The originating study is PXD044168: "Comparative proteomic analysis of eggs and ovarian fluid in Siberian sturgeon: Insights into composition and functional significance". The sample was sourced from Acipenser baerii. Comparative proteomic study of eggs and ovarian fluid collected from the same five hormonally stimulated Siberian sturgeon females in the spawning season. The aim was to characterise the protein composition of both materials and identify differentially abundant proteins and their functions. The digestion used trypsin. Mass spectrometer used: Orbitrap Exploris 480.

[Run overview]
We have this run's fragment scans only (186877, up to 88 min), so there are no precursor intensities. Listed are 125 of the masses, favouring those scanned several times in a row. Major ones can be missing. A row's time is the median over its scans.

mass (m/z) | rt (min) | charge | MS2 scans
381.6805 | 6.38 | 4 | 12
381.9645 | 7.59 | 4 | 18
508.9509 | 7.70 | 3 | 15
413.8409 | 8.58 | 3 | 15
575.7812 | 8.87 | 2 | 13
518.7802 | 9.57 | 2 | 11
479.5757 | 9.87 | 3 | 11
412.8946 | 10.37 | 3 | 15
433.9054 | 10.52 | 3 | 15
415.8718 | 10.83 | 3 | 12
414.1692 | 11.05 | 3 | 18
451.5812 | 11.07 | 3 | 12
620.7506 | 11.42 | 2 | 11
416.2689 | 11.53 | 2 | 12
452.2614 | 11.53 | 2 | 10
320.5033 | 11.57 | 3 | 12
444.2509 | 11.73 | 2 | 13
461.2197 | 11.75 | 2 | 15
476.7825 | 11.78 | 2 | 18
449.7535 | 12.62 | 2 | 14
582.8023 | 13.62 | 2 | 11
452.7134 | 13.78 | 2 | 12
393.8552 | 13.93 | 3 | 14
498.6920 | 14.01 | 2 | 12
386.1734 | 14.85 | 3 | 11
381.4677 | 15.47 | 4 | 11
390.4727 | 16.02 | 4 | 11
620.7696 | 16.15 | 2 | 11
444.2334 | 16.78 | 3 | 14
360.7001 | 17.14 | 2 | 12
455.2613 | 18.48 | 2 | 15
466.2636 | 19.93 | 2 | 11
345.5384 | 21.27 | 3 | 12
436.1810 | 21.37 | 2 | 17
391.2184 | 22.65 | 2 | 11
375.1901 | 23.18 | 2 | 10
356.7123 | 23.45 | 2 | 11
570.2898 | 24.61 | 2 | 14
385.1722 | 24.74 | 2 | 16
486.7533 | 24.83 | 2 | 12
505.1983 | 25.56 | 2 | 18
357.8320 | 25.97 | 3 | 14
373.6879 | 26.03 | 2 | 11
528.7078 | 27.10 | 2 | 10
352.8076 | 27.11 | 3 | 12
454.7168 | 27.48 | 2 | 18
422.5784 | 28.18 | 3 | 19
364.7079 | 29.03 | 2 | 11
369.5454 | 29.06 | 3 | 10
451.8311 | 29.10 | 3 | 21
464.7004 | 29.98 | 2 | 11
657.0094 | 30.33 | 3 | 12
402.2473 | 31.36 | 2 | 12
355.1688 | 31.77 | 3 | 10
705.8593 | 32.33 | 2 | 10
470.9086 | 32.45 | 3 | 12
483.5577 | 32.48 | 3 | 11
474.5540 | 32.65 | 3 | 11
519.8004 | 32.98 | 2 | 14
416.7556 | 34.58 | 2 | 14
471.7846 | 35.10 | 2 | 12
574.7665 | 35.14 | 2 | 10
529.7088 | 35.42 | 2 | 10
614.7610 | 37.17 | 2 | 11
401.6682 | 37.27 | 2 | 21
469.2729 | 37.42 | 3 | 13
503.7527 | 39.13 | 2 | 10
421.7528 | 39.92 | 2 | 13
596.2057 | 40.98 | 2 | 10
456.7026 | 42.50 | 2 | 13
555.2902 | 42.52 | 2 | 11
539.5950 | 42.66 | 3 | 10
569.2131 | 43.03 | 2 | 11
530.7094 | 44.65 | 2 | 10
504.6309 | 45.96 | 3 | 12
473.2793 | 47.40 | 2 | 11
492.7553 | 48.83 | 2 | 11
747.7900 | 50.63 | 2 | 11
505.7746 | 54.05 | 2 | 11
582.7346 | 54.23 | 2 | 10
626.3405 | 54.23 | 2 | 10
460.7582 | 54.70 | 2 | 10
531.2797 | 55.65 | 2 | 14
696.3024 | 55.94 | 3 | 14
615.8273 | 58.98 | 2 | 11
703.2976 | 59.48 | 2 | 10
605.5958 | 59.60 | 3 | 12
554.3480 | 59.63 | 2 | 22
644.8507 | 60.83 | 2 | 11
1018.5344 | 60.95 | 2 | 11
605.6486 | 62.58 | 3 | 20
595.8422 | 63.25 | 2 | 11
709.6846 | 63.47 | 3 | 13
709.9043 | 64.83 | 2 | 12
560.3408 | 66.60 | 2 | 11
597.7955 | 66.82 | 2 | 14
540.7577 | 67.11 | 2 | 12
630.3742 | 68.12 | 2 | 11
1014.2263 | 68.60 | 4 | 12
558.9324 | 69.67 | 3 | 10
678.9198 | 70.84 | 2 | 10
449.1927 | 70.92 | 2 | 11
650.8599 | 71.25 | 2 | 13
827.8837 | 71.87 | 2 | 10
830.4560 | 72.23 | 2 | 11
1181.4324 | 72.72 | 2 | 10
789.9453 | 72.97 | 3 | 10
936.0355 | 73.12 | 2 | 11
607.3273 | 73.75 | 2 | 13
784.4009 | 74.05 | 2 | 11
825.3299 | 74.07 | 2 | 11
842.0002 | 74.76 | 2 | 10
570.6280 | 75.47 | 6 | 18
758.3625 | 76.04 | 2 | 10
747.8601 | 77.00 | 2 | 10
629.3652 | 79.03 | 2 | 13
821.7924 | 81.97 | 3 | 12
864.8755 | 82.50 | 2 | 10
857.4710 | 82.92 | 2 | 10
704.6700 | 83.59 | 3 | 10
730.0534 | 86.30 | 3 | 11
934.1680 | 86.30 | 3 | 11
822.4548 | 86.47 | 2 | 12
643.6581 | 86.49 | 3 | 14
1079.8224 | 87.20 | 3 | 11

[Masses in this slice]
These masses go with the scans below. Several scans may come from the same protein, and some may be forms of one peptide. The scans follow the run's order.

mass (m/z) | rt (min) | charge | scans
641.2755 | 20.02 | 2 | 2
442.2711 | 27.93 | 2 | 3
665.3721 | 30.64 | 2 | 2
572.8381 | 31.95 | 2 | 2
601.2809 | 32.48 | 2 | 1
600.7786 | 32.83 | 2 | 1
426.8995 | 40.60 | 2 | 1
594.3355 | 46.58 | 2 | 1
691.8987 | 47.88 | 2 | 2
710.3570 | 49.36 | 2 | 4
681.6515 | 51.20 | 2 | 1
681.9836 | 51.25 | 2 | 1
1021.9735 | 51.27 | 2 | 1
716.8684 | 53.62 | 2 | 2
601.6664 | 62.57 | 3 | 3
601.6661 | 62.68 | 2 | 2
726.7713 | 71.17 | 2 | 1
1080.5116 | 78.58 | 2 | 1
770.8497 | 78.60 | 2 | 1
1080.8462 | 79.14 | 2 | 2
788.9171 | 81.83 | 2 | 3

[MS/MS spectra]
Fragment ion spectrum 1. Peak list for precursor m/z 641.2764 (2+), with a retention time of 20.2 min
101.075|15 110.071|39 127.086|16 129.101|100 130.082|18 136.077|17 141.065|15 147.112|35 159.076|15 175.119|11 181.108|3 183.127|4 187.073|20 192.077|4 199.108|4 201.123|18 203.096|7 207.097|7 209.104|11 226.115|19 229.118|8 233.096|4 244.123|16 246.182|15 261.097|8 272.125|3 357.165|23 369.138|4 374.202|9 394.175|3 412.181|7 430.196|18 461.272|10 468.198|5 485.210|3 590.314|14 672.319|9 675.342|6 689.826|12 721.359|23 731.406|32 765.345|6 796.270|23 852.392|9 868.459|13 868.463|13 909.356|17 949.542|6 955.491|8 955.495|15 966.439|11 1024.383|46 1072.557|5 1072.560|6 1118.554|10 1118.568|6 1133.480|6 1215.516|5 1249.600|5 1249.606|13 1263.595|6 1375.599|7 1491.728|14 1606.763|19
ID: GEENMMESQVK 0.99
From: T-complex protein 1 subunit theta (CCT8, A0AAD8G4Y2, Acipenser oxyrinchus)
Fragment ions: 129.101 [y1-H2O] | 147.112 [y1] | 159.076 [a2] | 187.073 [b2] | 246.182 [y2] | 461.272 [y4] | 590.314 [y5] | 721.359 [y6] | 852.392 [y7] | 966.439 [y8]

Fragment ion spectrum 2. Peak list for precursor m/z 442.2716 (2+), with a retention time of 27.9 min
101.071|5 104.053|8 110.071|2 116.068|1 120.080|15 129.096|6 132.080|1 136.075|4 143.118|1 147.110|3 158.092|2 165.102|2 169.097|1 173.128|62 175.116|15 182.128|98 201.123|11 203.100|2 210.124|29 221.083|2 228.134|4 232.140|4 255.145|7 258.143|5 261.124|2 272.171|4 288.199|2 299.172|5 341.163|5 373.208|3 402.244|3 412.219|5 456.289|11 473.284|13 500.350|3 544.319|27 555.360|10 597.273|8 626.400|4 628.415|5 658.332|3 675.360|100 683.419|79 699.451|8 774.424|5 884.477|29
ID: TVGAVALPR 0.99
From: T-complex protein 1 subunit theta (CCT8, A0AAD8G4Y2, Acipenser oxyrinchus)
Fragment ions: 158.092 [y1-NH3] | 173.128 [a2] | 175.116 [y1] | 201.123 [b2] | 228.134 [internal VGA] | 255.145 [y2-NH3] | 258.143 [b3] | 272.171 [y2] | 299.172 [internal GAVA] | 456.289 [y4] | 555.360 [y5] | 626.400 [y6] | 683.419 [y7]

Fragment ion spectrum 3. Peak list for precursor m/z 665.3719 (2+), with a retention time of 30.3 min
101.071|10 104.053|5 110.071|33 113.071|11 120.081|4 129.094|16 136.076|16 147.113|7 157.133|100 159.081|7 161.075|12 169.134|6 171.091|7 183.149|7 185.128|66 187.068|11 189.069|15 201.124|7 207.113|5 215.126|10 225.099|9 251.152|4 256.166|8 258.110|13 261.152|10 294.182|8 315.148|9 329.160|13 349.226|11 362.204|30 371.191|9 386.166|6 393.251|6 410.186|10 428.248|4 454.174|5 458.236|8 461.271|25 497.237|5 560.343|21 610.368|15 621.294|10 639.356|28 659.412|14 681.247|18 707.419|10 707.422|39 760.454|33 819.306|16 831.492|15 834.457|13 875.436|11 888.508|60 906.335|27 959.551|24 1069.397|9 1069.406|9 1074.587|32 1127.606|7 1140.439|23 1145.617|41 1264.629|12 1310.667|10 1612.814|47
ID: AIADAGATVVVTGGK 0.99
From: T-complex protein 1 subunit theta (CCT8, A0AAD8G4Y2, Acipenser oxyrinchus)
Fragment ions: 147.113 [y1] | 157.133 [a2] | 185.128 [b2] | 201.124 [internal TV] | 256.166 [b3] | 258.110 [internal ADA] | 261.152 [y3] | 362.204 [y4] | 371.191 [b4] | 461.271 [y5] | 560.343 [y6] | 659.412 [y7] | 760.454 [y8] | 831.492 [y9] | 888.508 [y10] | 959.551 [y11] | 1074.587 [y12] | 1127.606 [y13-H2O] | 1145.617 [y13]

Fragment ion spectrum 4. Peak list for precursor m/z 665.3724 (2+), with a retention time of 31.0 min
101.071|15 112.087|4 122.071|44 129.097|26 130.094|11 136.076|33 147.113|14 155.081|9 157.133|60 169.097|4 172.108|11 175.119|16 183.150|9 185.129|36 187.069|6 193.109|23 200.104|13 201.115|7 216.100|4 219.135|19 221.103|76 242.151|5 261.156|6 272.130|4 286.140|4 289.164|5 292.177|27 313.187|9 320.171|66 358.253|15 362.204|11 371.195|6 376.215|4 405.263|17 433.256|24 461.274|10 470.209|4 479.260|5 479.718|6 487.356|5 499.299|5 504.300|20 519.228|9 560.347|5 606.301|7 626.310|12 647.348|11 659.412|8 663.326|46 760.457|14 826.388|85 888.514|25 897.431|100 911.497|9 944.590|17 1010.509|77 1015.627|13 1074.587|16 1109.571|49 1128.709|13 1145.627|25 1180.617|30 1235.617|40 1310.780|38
Same precursor as scan 3. Recurring here: that scan's y4, y5, y6, y7, y8, y10, y12 and y13.
ID: AIADAGATVVVTGGK 0.99
From: T-complex protein 1 subunit theta (CCT8, A0AAD8G4Y2, Acipenser oxyrinchus)
Fragment ions: 147.113 [y1] | 157.133 [a2] | 185.129 [b2] | 261.156 [y3] | 362.204 [y4] | 371.195 [b4] | 461.274 [y5] | 560.347 [y6] | 659.412 [y7] | 760.457 [y8] | 888.514 [y10] | 1074.587 [y12] | 1145.627 [y13]

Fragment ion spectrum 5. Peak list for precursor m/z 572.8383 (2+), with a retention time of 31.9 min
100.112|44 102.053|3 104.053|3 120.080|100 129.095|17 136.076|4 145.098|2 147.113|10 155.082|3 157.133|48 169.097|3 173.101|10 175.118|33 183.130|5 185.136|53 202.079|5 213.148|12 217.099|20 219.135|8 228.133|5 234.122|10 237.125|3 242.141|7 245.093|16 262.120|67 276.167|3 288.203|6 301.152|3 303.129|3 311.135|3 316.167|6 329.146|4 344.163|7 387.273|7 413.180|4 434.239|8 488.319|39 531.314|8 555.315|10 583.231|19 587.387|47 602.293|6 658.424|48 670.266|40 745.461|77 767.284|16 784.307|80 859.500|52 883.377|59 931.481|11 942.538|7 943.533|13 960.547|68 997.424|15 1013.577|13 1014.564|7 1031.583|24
ID: LATNSAVTVLR 0.99
From: T-complex protein 1 subunit theta (CCT8, A0AAD8G4Y2, Acipenser oxyrinchus)
Fragment ions: 157.133 [a2] | 175.118 [y1] | 288.203 [y2] | 303.129 [internal TNS] | 387.273 [y3] | 488.319 [y4] | 587.387 [y5] | 658.424 [y6] | 745.461 [y7] | 859.500 [y8] | 942.538 [y9-H2O] | 960.547 [y9] | 1013.577 [y10-H2O] | 1014.564 [y10-NH3] | 1031.583 [y10]

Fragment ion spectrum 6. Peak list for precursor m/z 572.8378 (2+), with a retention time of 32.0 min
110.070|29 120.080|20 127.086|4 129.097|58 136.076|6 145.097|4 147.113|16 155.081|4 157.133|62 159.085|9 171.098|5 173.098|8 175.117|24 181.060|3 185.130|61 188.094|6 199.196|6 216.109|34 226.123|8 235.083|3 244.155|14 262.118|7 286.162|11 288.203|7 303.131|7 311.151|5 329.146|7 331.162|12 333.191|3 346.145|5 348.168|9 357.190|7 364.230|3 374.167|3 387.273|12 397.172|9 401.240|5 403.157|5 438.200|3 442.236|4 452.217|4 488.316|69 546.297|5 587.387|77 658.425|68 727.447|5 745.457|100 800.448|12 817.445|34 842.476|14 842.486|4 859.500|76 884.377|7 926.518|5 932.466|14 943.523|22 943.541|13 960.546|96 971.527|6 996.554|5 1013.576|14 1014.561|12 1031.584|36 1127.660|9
The same precursor as scan 5 and at about the same time. The peaks in common include scan 5's y3, y4, y5, y6, y7, y8, y9 and y10.
ID: LATNSAVTVLR 0.99
From: T-complex protein 1 subunit theta (CCT8, A0AAD8G4Y2, Acipenser oxyrinchus)
Fragment ions: 157.133 [a2] | 175.117 [y1] | 185.130 [b2] | 288.203 [y2] | 303.131 [internal TNS] | 364.230 [y7-H2O²⁺] | 374.167 [internal ATNS] | 387.273 [y3] | 488.316 [y4] | 587.387 [y5] | 658.425 [y6] | 727.447 [y7-H2O] | 745.457 [y7] | 842.476 [y8-NH3] | 859.500 [y8] | 943.523 [y9-NH3] | 960.546 [y9] | 1013.576 [y10-H2O] | 1014.561 [y10-NH3] | 1031.584 [y10]

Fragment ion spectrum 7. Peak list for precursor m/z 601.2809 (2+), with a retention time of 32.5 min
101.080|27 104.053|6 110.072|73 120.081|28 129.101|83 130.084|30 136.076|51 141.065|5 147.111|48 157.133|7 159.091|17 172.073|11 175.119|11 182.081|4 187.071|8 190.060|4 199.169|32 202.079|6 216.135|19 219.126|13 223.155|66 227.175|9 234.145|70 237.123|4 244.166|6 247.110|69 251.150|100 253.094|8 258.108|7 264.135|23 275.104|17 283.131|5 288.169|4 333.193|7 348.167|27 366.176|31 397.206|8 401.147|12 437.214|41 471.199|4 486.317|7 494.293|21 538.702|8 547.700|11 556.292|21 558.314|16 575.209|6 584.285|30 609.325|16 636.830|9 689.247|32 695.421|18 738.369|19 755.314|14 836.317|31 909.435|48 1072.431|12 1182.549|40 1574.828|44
ID: QYGNEDFLSK isolated at M+1 0.99
From: T-complex protein 1 subunit theta (CCT8, A0AAD8G4Y2, Acipenser oxyrinchus)
Fragment ions: 120.081 [immonium F] | 129.101 [y1-H2O] | 130.084 [y1-NH3] | 136.076 [immonium Y] | 147.111 [y1] | 216.135 [y2-H2O] | 234.145 [y2] | 264.135 [a2] | 275.104 [b2-NH3] | 494.293 [y4] | 575.209 [b5-NH3] | 609.325 [y5] | 689.247 [b6-H2O] | 738.369 [y6] | 836.317 [b7-H2O] | 909.435 [y8]

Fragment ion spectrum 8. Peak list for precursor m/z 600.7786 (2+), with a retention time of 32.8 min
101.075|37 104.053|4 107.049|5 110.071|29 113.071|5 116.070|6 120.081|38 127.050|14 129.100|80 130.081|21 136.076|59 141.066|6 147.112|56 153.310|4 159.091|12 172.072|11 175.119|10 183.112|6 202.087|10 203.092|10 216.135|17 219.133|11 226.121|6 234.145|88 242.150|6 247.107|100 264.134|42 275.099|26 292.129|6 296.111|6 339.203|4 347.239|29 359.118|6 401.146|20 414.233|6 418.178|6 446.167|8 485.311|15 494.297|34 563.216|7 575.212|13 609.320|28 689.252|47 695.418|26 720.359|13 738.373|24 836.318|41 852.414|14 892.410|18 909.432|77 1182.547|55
ID: QYGNEDFLSK 0.99
From: T-complex protein 1 subunit theta (CCT8, A0AAD8G4Y2, Acipenser oxyrinchus)
Fragment ions: 120.081 [immonium F] | 136.076 [immonium Y] | 147.112 [y1] | 172.072 [internal GN] | 216.135 [y2-H2O] | 234.145 [y2] | 264.134 [a2] | 275.099 [b2-NH3] | 292.129 [b2] | 359.118 [internal NED] | 446.167 [b4-NH3] | 494.297 [y4] | 575.212 [b5-NH3] | 609.320 [y5] | 689.252 [b6-H2O] | 720.359 [y6-H2O] | 738.373 [y6] | 836.318 [b7-H2O] | 852.414 [y7] | 892.410 [y8-NH3] | 909.432 [y8]

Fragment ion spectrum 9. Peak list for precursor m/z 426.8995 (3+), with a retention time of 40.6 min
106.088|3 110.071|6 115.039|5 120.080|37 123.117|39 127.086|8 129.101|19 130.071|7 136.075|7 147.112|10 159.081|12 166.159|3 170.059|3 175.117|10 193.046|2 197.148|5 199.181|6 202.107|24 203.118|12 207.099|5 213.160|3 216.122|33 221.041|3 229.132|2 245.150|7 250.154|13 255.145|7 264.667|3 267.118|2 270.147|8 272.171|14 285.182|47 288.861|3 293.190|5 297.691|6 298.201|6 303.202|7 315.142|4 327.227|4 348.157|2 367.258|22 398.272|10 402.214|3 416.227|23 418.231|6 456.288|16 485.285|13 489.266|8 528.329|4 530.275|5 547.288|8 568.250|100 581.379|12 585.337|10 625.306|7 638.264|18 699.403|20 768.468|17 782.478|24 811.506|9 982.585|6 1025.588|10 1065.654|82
ID: KFAEAFEAIPR 0.80
From: T-complex protein 1 subunit theta (CCT8, A0AAD8G4Y2, Acipenser oxyrinchus), if the peptide is right
Fragment ions: 120.080 [immonium F] | 175.117 [y1] | 255.145 [y2-NH3] | 272.171 [y2] | 456.288 [y4] | 547.288 [b5] | 585.337 [y5]
Another precursor seems to contribute: SKWQIC(mmts)ADGVK (3+, m/z 427.54): 147.112 [y1] | 303.202 [y3] | 402.214 [b3] | 418.231 [y4] | 489.266 [y5] | 530.275 [b4] | 638.264 [y6]

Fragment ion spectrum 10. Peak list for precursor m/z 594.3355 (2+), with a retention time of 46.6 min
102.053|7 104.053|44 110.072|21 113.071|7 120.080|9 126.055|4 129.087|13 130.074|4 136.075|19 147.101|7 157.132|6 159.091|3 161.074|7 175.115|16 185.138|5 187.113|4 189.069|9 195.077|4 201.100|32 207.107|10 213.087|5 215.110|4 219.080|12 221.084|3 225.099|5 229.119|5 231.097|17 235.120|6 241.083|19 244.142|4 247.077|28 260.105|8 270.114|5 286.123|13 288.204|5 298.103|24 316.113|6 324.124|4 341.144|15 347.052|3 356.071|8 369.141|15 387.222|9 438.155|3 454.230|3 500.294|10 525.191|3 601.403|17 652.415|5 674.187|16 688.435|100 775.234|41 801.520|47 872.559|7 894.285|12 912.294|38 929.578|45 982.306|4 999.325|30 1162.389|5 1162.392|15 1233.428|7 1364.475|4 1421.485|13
ID: EEGAISTLVIR 0.99
From: T-complex protein 1 subunit theta (CCT8, A0AAD8G4Y2, Acipenser oxyrinchus)
Fragment ions: 102.053 [a1] | 231.097 [a2] | 241.083 [b2-H2O] | 288.204 [y2] | 298.103 [b3-H2O] | 316.113 [b3] | 369.141 [b4-H2O] | 601.403 [y5] | 688.435 [y6] | 801.520 [y7] | 872.559 [y8] | 929.578 [y9]
Another precursor seems to contribute: MDIGMAYSHTC(mmts)SNC(mmts)R (3+, m/z 594.22): 247.077 [b2] | 525.191 [y4] | 674.187 [y5] | 775.234 [y6] | 912.294 [y7] | 999.325 [y8] | 1162.389 [y9] | 1233.428 [y10] | 1364.475 [y11] | 1421.485 [y12]

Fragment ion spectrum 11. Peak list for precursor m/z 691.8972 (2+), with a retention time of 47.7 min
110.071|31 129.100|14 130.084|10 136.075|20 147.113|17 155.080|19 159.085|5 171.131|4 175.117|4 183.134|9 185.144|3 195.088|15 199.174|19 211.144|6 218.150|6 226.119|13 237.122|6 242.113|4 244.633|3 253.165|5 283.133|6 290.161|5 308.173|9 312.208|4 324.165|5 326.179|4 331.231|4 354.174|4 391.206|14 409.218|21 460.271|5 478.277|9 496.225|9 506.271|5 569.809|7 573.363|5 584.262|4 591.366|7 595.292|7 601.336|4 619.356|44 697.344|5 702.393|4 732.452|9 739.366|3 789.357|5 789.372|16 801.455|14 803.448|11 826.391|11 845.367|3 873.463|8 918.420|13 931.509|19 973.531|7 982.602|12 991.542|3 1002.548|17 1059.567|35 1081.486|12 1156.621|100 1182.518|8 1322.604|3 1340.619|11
ID: LLPGAGATEIELAK 0.99
From: T-complex protein 1 subunit theta (CCT8, A0AAD8G4Y2, Acipenser oxyrinchus)
Fragment ions: 130.084 [y1-NH3] | 147.113 [y1] | 218.150 [y2] | 226.119 [internal PGA] | 331.231 [y3] | 354.174 [internal PGAGA] | 460.271 [y4] | 569.809 [y12-H2O²⁺] | 573.363 [y5] | 702.393 [y6] | 803.448 [y7] | 931.509 [y9] | 1002.548 [y10] | 1059.567 [y11] | 1156.621 [y12]

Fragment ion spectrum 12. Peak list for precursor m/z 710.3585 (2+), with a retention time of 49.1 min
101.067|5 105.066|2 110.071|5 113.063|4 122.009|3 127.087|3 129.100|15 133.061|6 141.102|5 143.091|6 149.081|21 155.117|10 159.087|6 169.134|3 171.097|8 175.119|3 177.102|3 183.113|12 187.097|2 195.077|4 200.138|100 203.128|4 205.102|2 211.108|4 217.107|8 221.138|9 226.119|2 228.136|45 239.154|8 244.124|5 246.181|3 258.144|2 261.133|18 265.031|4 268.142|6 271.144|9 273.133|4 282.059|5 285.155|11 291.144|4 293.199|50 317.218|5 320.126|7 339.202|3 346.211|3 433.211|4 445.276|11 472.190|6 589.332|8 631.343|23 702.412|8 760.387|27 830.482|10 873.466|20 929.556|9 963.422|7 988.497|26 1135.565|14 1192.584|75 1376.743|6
ID: NIGFDIEGEGAAVK 0.99
From: T-complex protein 1 subunit theta (CCT8, A0AAD8G4Y2, Acipenser oxyrinchus)
Fragment ions: 200.138 [a2] | 211.108 [b2-NH3] | 228.136 [b2] | 246.181 [y2] | 285.155 [b3] | 317.218 [y3] | 320.126 [internal GFD] | 433.211 [internal IGFD] | 445.276 [y5] | 631.343 [y7] | 760.387 [y8] | 873.466 [y9] | 988.497 [y10] | 1135.565 [y11] | 1192.584 [y12]

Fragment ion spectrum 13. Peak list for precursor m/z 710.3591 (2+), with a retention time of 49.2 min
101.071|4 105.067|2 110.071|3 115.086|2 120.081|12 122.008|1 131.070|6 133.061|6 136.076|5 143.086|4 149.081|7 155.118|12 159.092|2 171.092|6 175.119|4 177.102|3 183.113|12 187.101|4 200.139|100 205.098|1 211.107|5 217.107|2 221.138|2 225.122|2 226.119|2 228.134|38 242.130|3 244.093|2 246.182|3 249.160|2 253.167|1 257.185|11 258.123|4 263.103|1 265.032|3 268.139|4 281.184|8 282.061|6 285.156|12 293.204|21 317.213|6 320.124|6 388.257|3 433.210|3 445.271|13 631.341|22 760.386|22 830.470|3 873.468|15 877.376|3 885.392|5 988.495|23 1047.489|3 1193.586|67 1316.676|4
The same precursor as scan 12 and at about the same time. Shared peaks include that scan's b2, b3, y2, y7, y8, y9 and y10.
ID: NIGFDIEGEGAAVK 0.99
From: T-complex protein 1 subunit theta (CCT8, A0AAD8G4Y2, Acipenser oxyrinchus)
Fragment ions: 120.081 [immonium F] | 177.102 [internal GF-CO] | 200.139 [a2] | 205.098 [internal GF] | 211.107 [b2-NH3] | 228.134 [b2] | 244.093 [internal GEG] | 246.182 [y2] | 263.103 [internal FD] | 285.156 [b3] | 320.124 [internal GFD] | 388.257 [y4] | 433.210 [internal IGFD] | 631.341 [y7] | 760.386 [y8] | 873.468 [y9] | 988.495 [y10]

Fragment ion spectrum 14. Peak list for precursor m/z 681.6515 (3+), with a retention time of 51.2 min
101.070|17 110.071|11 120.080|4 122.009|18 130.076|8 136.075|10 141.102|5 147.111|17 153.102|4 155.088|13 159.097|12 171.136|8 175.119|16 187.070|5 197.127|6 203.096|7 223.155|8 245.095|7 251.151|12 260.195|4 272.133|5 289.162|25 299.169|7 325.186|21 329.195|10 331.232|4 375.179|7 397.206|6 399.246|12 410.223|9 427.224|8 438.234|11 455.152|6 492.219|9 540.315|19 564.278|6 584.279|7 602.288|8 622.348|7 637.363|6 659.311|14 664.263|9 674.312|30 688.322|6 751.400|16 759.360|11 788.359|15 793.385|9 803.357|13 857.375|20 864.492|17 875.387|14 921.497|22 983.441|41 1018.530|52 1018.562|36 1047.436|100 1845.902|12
ID: HITSYGESC(mmts)PGLEQYAIK isolated at M+1 0.99
From: T-complex protein 1 subunit theta (CCT8, A0AAD8G4Y2, Acipenser oxyrinchus)
Fragment ions: 101.070 [immonium Q] | 110.071 [immonium H] | 136.075 [immonium Y] | 147.111 [y1] | 223.155 [a2] | 251.151 [b2] | 260.195 [y2] | 331.232 [y3] | 397.206 [internal PGLE] | 584.279 [y10²⁺] | 602.288 [b5] | 622.348 [y5] | 659.311 [b6] | 751.400 [y6] | 788.359 [b7] | 857.375 [b8-H2O] | 864.492 [y7] | 875.387 [b8] | 921.497 [y8] | 1018.562 [y9]

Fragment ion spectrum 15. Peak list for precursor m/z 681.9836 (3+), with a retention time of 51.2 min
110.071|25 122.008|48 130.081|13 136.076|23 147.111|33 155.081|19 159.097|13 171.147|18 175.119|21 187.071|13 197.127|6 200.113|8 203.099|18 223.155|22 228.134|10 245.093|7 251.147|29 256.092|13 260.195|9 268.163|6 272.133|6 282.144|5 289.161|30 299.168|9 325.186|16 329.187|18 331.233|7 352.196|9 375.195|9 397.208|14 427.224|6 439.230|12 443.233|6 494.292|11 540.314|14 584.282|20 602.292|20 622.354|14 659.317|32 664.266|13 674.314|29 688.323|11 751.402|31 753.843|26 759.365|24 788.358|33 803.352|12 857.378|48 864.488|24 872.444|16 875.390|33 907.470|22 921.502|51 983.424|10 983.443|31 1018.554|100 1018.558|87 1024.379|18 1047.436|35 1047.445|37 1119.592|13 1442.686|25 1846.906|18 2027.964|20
ID: HITSYGESC(mmts)PGLEQYAIK isolated at M+2 0.99
From: T-complex protein 1 subunit theta (CCT8, A0AAD8G4Y2, Acipenser oxyrinchus)
Fragment ions: 110.071 [immonium H] | 136.076 [immonium Y] | 147.111 [y1] | 155.081 [internal PG] | 187.071 [internal GE] | 223.155 [a2] | 251.147 [b2] | 260.195 [y2] | 268.163 [internal PGL] | 331.233 [y3] | 352.196 [b3] | 397.208 [internal PGLE] | 439.230 [b4] | 494.292 [y4] | 584.282 [y10²⁺] | 602.292 [b5] | 622.354 [y5] | 659.317 [b6] | 751.402 [y6] | 788.358 [b7] | 857.378 [b8-H2O] | 864.488 [y7] | 875.390 [b8] | 921.502 [y8] | 1018.558 [y9] | 1024.379 [b9]

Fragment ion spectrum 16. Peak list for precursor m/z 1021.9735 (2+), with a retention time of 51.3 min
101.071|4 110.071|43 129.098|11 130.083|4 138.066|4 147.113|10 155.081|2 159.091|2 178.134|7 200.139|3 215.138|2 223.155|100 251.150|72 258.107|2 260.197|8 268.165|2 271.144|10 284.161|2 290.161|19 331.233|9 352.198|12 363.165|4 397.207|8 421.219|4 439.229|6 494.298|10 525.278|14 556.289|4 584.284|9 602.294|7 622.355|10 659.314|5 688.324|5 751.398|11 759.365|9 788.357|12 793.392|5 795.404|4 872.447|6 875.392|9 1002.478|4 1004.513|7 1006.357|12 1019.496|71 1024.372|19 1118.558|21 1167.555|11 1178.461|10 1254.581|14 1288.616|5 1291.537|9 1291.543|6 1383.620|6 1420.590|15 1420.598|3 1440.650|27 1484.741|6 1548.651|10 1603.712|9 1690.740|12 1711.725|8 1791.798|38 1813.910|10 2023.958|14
ID: HITSYGESC(mmts)PGLEQYAIK isolated at M+1 0.99
From: T-complex protein 1 subunit theta (CCT8, A0AAD8G4Y2, Acipenser oxyrinchus)
Fragment ions: 101.071 [immonium Q] | 110.071 [immonium H] | 147.113 [y1] | 155.081 [internal PG] | 215.138 [internal IT] | 223.155 [a2] | 251.150 [b2] | 258.107 [internal EQ] | 260.197 [y2] | 268.165 [internal PGL] | 331.233 [y3] | 352.198 [b3] | 363.165 [internal QYA] | 397.207 [internal PGLE] | 421.219 [b4-H2O] | 439.229 [b4] | 494.298 [y4] | 584.284 [y10²⁺] | 602.294 [b5] | 622.355 [y5] | 659.314 [b6] | 751.398 [y6] | 788.357 [b7] | 875.392 [b8] | 1167.555 [y10] | 1178.461 [b11] | 1254.581 [y11] | 1291.543 [b12] | 1383.620 [y12] | 1420.590 [b13] | 1440.650 [y13] | 1548.651 [b14] | 1603.712 [y14] | 1690.740 [y15] | 1711.725 [b15] | 1791.798 [y16]

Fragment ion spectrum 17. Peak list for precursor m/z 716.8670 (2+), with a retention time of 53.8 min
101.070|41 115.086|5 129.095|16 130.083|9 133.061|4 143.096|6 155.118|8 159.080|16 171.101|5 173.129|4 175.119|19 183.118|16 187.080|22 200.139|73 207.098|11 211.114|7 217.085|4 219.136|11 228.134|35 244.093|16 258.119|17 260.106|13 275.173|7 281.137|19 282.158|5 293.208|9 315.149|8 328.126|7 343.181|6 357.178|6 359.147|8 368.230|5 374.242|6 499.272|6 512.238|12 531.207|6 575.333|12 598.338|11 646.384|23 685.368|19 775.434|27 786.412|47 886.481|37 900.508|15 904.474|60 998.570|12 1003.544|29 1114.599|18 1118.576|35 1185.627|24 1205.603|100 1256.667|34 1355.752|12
ID: NLSDVEEASSLIR 0.99
From: T-complex protein 1 subunit theta (CCT8, A0AAD8G4Y2, Acipenser oxyrinchus)
Fragment ions: 175.119 [y1] | 200.139 [a2] | 228.134 [b2] | 512.238 [b5-NH3] | 646.384 [y6] | 775.434 [y7] | 904.474 [y8] | 1003.544 [y9] | 1118.576 [y10] | 1205.603 [y11]
Another precursor seems to contribute: ADQDTMQVAADIVTSSHVQK (3+, m/z 715.35): 275.173 [y2] | 374.242 [y3] | 531.207 [b5] | 685.368 [y6] | 786.412 [y7] | 998.570 [y9]

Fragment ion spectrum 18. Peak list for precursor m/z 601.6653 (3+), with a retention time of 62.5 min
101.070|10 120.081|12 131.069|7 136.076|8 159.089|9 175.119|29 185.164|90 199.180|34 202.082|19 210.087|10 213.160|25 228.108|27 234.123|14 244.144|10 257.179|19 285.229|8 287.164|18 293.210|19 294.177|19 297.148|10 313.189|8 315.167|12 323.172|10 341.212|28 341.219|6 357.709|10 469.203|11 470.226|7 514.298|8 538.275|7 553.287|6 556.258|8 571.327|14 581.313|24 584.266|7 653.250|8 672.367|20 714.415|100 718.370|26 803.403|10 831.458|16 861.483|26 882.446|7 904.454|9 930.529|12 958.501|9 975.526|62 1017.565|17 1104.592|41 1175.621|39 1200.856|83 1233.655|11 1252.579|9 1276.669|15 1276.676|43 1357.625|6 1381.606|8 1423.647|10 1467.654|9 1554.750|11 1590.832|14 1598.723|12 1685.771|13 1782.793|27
ID: IVGSGLTASSVLHGMVFK 0.99
From: T-complex protein 1 subunit theta (CCT8, A0AAD8G4Y2, Acipenser oxyrinchus)
Fragment ions: 120.081 [immonium F] | 185.164 [a2] | 202.082 [internal GSG] | 213.160 [b2] | 294.177 [y2] | 315.167 [internal GSGL] | 581.313 [y5] | 718.370 [y6] | 831.458 [y7] | 930.529 [y8] | 1017.565 [y9] | 1104.592 [y10] | 1175.621 [y11] | 1276.669 [y12] | 1590.832 [y16]

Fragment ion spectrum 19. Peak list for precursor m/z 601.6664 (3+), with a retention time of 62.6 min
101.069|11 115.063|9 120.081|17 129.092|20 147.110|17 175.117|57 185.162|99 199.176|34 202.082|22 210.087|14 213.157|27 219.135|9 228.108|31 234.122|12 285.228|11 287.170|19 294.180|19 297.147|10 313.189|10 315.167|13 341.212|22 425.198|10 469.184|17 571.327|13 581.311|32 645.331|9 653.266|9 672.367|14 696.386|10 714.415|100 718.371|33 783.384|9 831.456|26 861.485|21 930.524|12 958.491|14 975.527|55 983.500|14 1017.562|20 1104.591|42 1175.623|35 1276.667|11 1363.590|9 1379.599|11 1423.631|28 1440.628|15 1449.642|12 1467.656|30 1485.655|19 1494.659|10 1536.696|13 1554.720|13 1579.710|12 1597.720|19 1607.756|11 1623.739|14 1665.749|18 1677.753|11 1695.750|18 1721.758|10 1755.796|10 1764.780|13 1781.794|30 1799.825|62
Same precursor as scan 18 and at about the same time. Recurring here: that scan's y5, y6, y7, y8, y9, y10, y11 and y12.
ID: IVGSGLTASSVLHGMVFK 0.99
From: T-complex protein 1 subunit theta (CCT8, A0AAD8G4Y2, Acipenser oxyrinchus)
Fragment ions: 120.081 [immonium F] | 147.110 [y1] | 185.162 [a2] | 202.082 [internal GSG] | 213.157 [b2] | 294.180 [y2] | 315.167 [internal GSGL] | 425.198 [internal HGMV] | 581.311 [y5] | 718.371 [y6] | 831.456 [y7] | 930.524 [y8] | 1017.562 [y9] | 1104.591 [y10] | 1175.623 [y11] | 1276.667 [y12]

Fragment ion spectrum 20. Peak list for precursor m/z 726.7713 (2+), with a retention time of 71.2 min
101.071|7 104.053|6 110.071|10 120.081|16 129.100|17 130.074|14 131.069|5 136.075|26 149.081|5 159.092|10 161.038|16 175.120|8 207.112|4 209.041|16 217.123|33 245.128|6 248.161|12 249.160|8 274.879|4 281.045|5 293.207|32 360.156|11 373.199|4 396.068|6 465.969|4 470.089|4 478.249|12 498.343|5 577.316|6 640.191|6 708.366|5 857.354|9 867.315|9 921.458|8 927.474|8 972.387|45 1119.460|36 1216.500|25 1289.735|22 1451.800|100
ID: SC(mmts)PFDC(mmts)MVTETK 0.99
From: T-complex protein 1 subunit theta (CCT8, A0AAD8G4Y2, Acipenser oxyrinchus)
Fragment ions: 104.053 [immonium M] | 120.081 [immonium F] | 209.041 [a2] | 248.161 [y2] | 360.156 [internal PFD] | 396.068 [internal DC(mmts)M] | 478.249 [y4] | 577.316 [y5] | 640.191 [internal PFDC(mmts)M] | 708.366 [y6] | 857.354 [y7] | 972.387 [y8] | 1119.460 [y9] | 1216.500 [y10]

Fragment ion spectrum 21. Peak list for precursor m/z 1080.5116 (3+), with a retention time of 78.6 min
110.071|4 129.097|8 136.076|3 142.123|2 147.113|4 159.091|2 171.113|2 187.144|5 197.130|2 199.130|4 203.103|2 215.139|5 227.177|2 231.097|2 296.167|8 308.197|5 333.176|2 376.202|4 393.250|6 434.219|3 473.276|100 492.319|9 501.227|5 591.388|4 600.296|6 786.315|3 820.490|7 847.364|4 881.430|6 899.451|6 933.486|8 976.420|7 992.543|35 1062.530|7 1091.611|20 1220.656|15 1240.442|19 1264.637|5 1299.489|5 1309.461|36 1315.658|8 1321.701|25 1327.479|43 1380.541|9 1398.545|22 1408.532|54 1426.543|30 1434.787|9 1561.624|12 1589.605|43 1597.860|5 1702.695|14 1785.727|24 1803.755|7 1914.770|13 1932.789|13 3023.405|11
ID: LTPPTPEEMGHC(mmts)DSVYLTEVGDTQVVVFK isolated at M+2 0.90
From: T-complex protein 1 subunit theta (CCT8, A0AAD8G4Y2, Acipenser oxyrinchus)
Fragment ions: 110.071 [immonium H] | 136.076 [immonium Y] | 147.113 [y1] | 187.144 [a2] | 197.130 [y3²⁺] | 215.139 [b2] | 393.250 [y3] | 492.319 [y4] | 591.388 [y5] | 820.490 [y7] | 992.543 [y9] | 1091.611 [y10] | 1220.656 [y11] | 1321.701 [y12] | 1434.787 [y13] | 1597.860 [y14] | 1785.727 [b16-H2O] | 1803.755 [b16] | 3023.405 [y27]

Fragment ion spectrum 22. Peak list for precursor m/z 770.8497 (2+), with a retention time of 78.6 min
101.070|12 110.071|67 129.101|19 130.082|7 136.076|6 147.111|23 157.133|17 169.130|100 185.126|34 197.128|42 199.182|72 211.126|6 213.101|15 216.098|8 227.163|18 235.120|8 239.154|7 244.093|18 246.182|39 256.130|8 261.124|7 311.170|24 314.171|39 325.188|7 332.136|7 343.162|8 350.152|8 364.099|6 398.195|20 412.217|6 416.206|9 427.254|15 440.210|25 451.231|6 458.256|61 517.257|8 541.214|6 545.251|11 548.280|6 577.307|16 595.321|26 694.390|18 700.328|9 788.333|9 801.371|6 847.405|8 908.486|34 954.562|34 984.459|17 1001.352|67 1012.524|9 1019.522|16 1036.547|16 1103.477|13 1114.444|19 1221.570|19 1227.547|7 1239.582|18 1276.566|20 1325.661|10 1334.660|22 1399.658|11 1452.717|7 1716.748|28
ID: ALEILPDC(mmts)VC(mmts)SSAK 0.90
From: T-complex protein 1 subunit theta (CCT8, A0AAD8G4Y2, Acipenser oxyrinchus)
Fragment ions: 129.101 [y1-H2O] | 147.111 [y1] | 157.133 [a2] | 185.126 [b2] | 314.171 [b3] | 427.254 [b4] | 541.214 [y5] | 1001.352 [y9] | 1114.444 [y10] | 1227.547 [y11]

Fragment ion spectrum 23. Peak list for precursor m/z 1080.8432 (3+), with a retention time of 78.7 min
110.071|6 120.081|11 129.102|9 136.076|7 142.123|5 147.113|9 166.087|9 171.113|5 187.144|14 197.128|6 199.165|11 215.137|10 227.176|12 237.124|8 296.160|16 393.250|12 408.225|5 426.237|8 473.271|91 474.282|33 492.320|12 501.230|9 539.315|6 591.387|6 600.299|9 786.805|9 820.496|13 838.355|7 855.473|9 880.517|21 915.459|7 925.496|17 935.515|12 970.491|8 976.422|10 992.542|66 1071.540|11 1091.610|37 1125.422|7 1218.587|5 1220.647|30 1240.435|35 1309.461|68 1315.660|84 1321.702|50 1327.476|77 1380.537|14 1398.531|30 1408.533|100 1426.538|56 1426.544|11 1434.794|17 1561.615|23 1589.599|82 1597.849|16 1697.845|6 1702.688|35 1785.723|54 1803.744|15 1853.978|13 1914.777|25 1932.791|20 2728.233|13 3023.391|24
ID: LTPPTPEEMGHC(mmts)DSVYLTEVGDTQVVVFK isolated at M+3 0.99
From: T-complex protein 1 subunit theta (CCT8, A0AAD8G4Y2, Acipenser oxyrinchus)
Fragment ions: 110.071 [immonium H] | 120.081 [immonium F] | 129.102 [y1-H2O] | 136.076 [immonium Y] | 147.113 [y1] | 187.144 [a2] | 197.128 [y3²⁺] | 215.137 [b2] | 296.160 [internal TPP] | 393.250 [y3] | 492.320 [y4] | 591.387 [y5] | 820.496 [y7] | 935.515 [y8] | 992.542 [y9] | 1091.610 [y10] | 1220.647 [y11] | 1321.702 [y12] | 1434.794 [y13] | 1597.849 [y14] | 1785.723 [b16-H2O] | 1803.744 [b16] | 2728.233 [y24] | 3023.391 [y27]

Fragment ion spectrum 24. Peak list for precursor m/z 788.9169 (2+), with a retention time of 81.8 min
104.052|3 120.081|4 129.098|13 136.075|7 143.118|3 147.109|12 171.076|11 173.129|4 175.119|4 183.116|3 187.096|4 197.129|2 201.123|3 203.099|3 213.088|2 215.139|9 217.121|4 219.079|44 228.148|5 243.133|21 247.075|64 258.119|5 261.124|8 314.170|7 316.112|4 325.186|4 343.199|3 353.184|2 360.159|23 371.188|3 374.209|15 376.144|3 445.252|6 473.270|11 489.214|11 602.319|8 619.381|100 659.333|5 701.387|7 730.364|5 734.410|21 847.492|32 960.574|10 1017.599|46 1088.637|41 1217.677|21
ID: DMLEAGILDPYLVK 0.99
From: T-complex protein 1 subunit theta (CCT8, A0AAD8G4Y2, Acipenser oxyrinchus)
Fragment ions: 104.052 [immonium M] | 136.075 [immonium Y] | 213.088 [internal DP] | 215.139 [internal LE-CO] | 219.079 [a2] | 243.133 [internal LE] | 247.075 [b2] | 261.124 [internal PY] | 314.170 [internal LEA] | 360.159 [b3] | 374.209 [internal PYL] | 619.381 [y5] | 734.410 [y6] | 847.492 [y7] | 960.574 [y8] | 1017.599 [y9] | 1088.637 [y10] | 1217.677 [y11]

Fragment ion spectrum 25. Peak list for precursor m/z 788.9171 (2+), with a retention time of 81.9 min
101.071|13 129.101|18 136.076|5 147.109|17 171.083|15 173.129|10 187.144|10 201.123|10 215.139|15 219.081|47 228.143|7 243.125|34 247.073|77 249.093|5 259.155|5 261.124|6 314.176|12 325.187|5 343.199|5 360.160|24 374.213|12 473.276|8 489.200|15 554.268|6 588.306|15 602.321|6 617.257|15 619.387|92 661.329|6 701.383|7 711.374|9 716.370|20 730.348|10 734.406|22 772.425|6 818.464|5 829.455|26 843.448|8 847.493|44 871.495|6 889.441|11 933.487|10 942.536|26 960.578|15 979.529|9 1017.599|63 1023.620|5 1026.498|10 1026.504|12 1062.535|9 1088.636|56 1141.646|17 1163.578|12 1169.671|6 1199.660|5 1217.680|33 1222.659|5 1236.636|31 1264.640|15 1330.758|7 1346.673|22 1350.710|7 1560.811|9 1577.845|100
Same precursor as scan 24 and at about the same time. Recurring here: that scan's b3, y5, y6, y7, y8, y9, y10 and y11.
ID: DMLEAGILDPYLVK 0.99
From: T-complex protein 1 subunit theta (CCT8, A0AAD8G4Y2, Acipenser oxyrinchus)
Fragment ions: 129.101 [y1-H2O] | 136.076 [immonium Y] | 219.081 [a2] | 247.073 [b2] | 261.124 [internal PY] | 360.160 [b3] | 473.276 [internal PYLV] | 489.200 [b4] | 617.257 [b6] | 619.387 [y5] | 730.348 [b7] | 734.406 [y6] | 847.493 [y7] | 960.578 [y8] | 1017.599 [y9] | 1088.636 [y10] | 1199.660 [y11-H2O] | 1217.680 [y11] | 1330.758 [y12]
Another precursor seems to contribute: NQILNLTTDNANILLQIDNAR (3+, m/z 789.76): 588.306 [y5] | 716.370 [y6] | 829.455 [y7] | 942.536 [y8] | 1169.671 [y10]

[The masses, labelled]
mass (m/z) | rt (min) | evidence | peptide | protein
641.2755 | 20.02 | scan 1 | GEENMMESQVK | CCT8
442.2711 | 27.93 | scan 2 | TVGAVALPR | CCT8
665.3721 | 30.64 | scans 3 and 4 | AIADAGATVVVTGGK | CCT8
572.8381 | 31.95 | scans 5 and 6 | LATNSAVTVLR | CCT8
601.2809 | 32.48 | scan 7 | QYGNEDFLSK isolated at M+1 | CCT8
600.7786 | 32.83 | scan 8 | QYGNEDFLSK | CCT8
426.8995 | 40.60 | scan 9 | KFAEAFEAIPR (uncertain) | CCT8, if the peptide is right
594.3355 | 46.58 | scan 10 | EEGAISTLVIR | CCT8
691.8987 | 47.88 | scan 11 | LLPGAGATEIELAK | CCT8
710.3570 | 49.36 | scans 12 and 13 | NIGFDIEGEGAAVK | CCT8
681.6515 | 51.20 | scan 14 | HITSYGESC(mmts)PGLEQYAIK isolated at M+1 | CCT8
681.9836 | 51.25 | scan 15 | HITSYGESC(mmts)PGLEQYAIK isolated at M+2 | CCT8
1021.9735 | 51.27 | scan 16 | HITSYGESC(mmts)PGLEQYAIK isolated at M+1 | CCT8
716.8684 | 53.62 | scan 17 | NLSDVEEASSLIR | CCT8
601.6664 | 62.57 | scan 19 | IVGSGLTASSVLHGMVFK | CCT8
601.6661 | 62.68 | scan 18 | IVGSGLTASSVLHGMVFK | CCT8
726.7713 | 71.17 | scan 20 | SC(mmts)PFDC(mmts)MVTETK | CCT8
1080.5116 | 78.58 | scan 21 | LTPPTPEEMGHC(mmts)DSVYLTEVGDTQVVVFK isolated at M+2 | CCT8
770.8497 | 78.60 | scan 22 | ALEILPDC(mmts)VC(mmts)SSAK | CCT8
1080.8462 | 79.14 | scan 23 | LTPPTPEEMGHC(mmts)DSVYLTEVGDTQVVVFK isolated at M+3 | CCT8
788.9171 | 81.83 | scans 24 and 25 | DMLEAGILDPYLVK | CCT8

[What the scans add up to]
- Scans 1, 2, 3, 4, 5, 6, 7, 8, 10, 11, 12, 13, 14, 15, 16, 17, 18, 19, 20, 21, 22, 23, 24 and 25: 15 peptides of T-complex protein 1 subunit theta (CCT8, A0AAD8G4Y2, Acipenser oxyrinchus). These scans cover residues 139-165, 172-181, 207-224, 243-254, 271-296, 327-364, 368-378, 408-439, 477-504 and 510-520 of its 558 residues. Scan 9 may belong here too.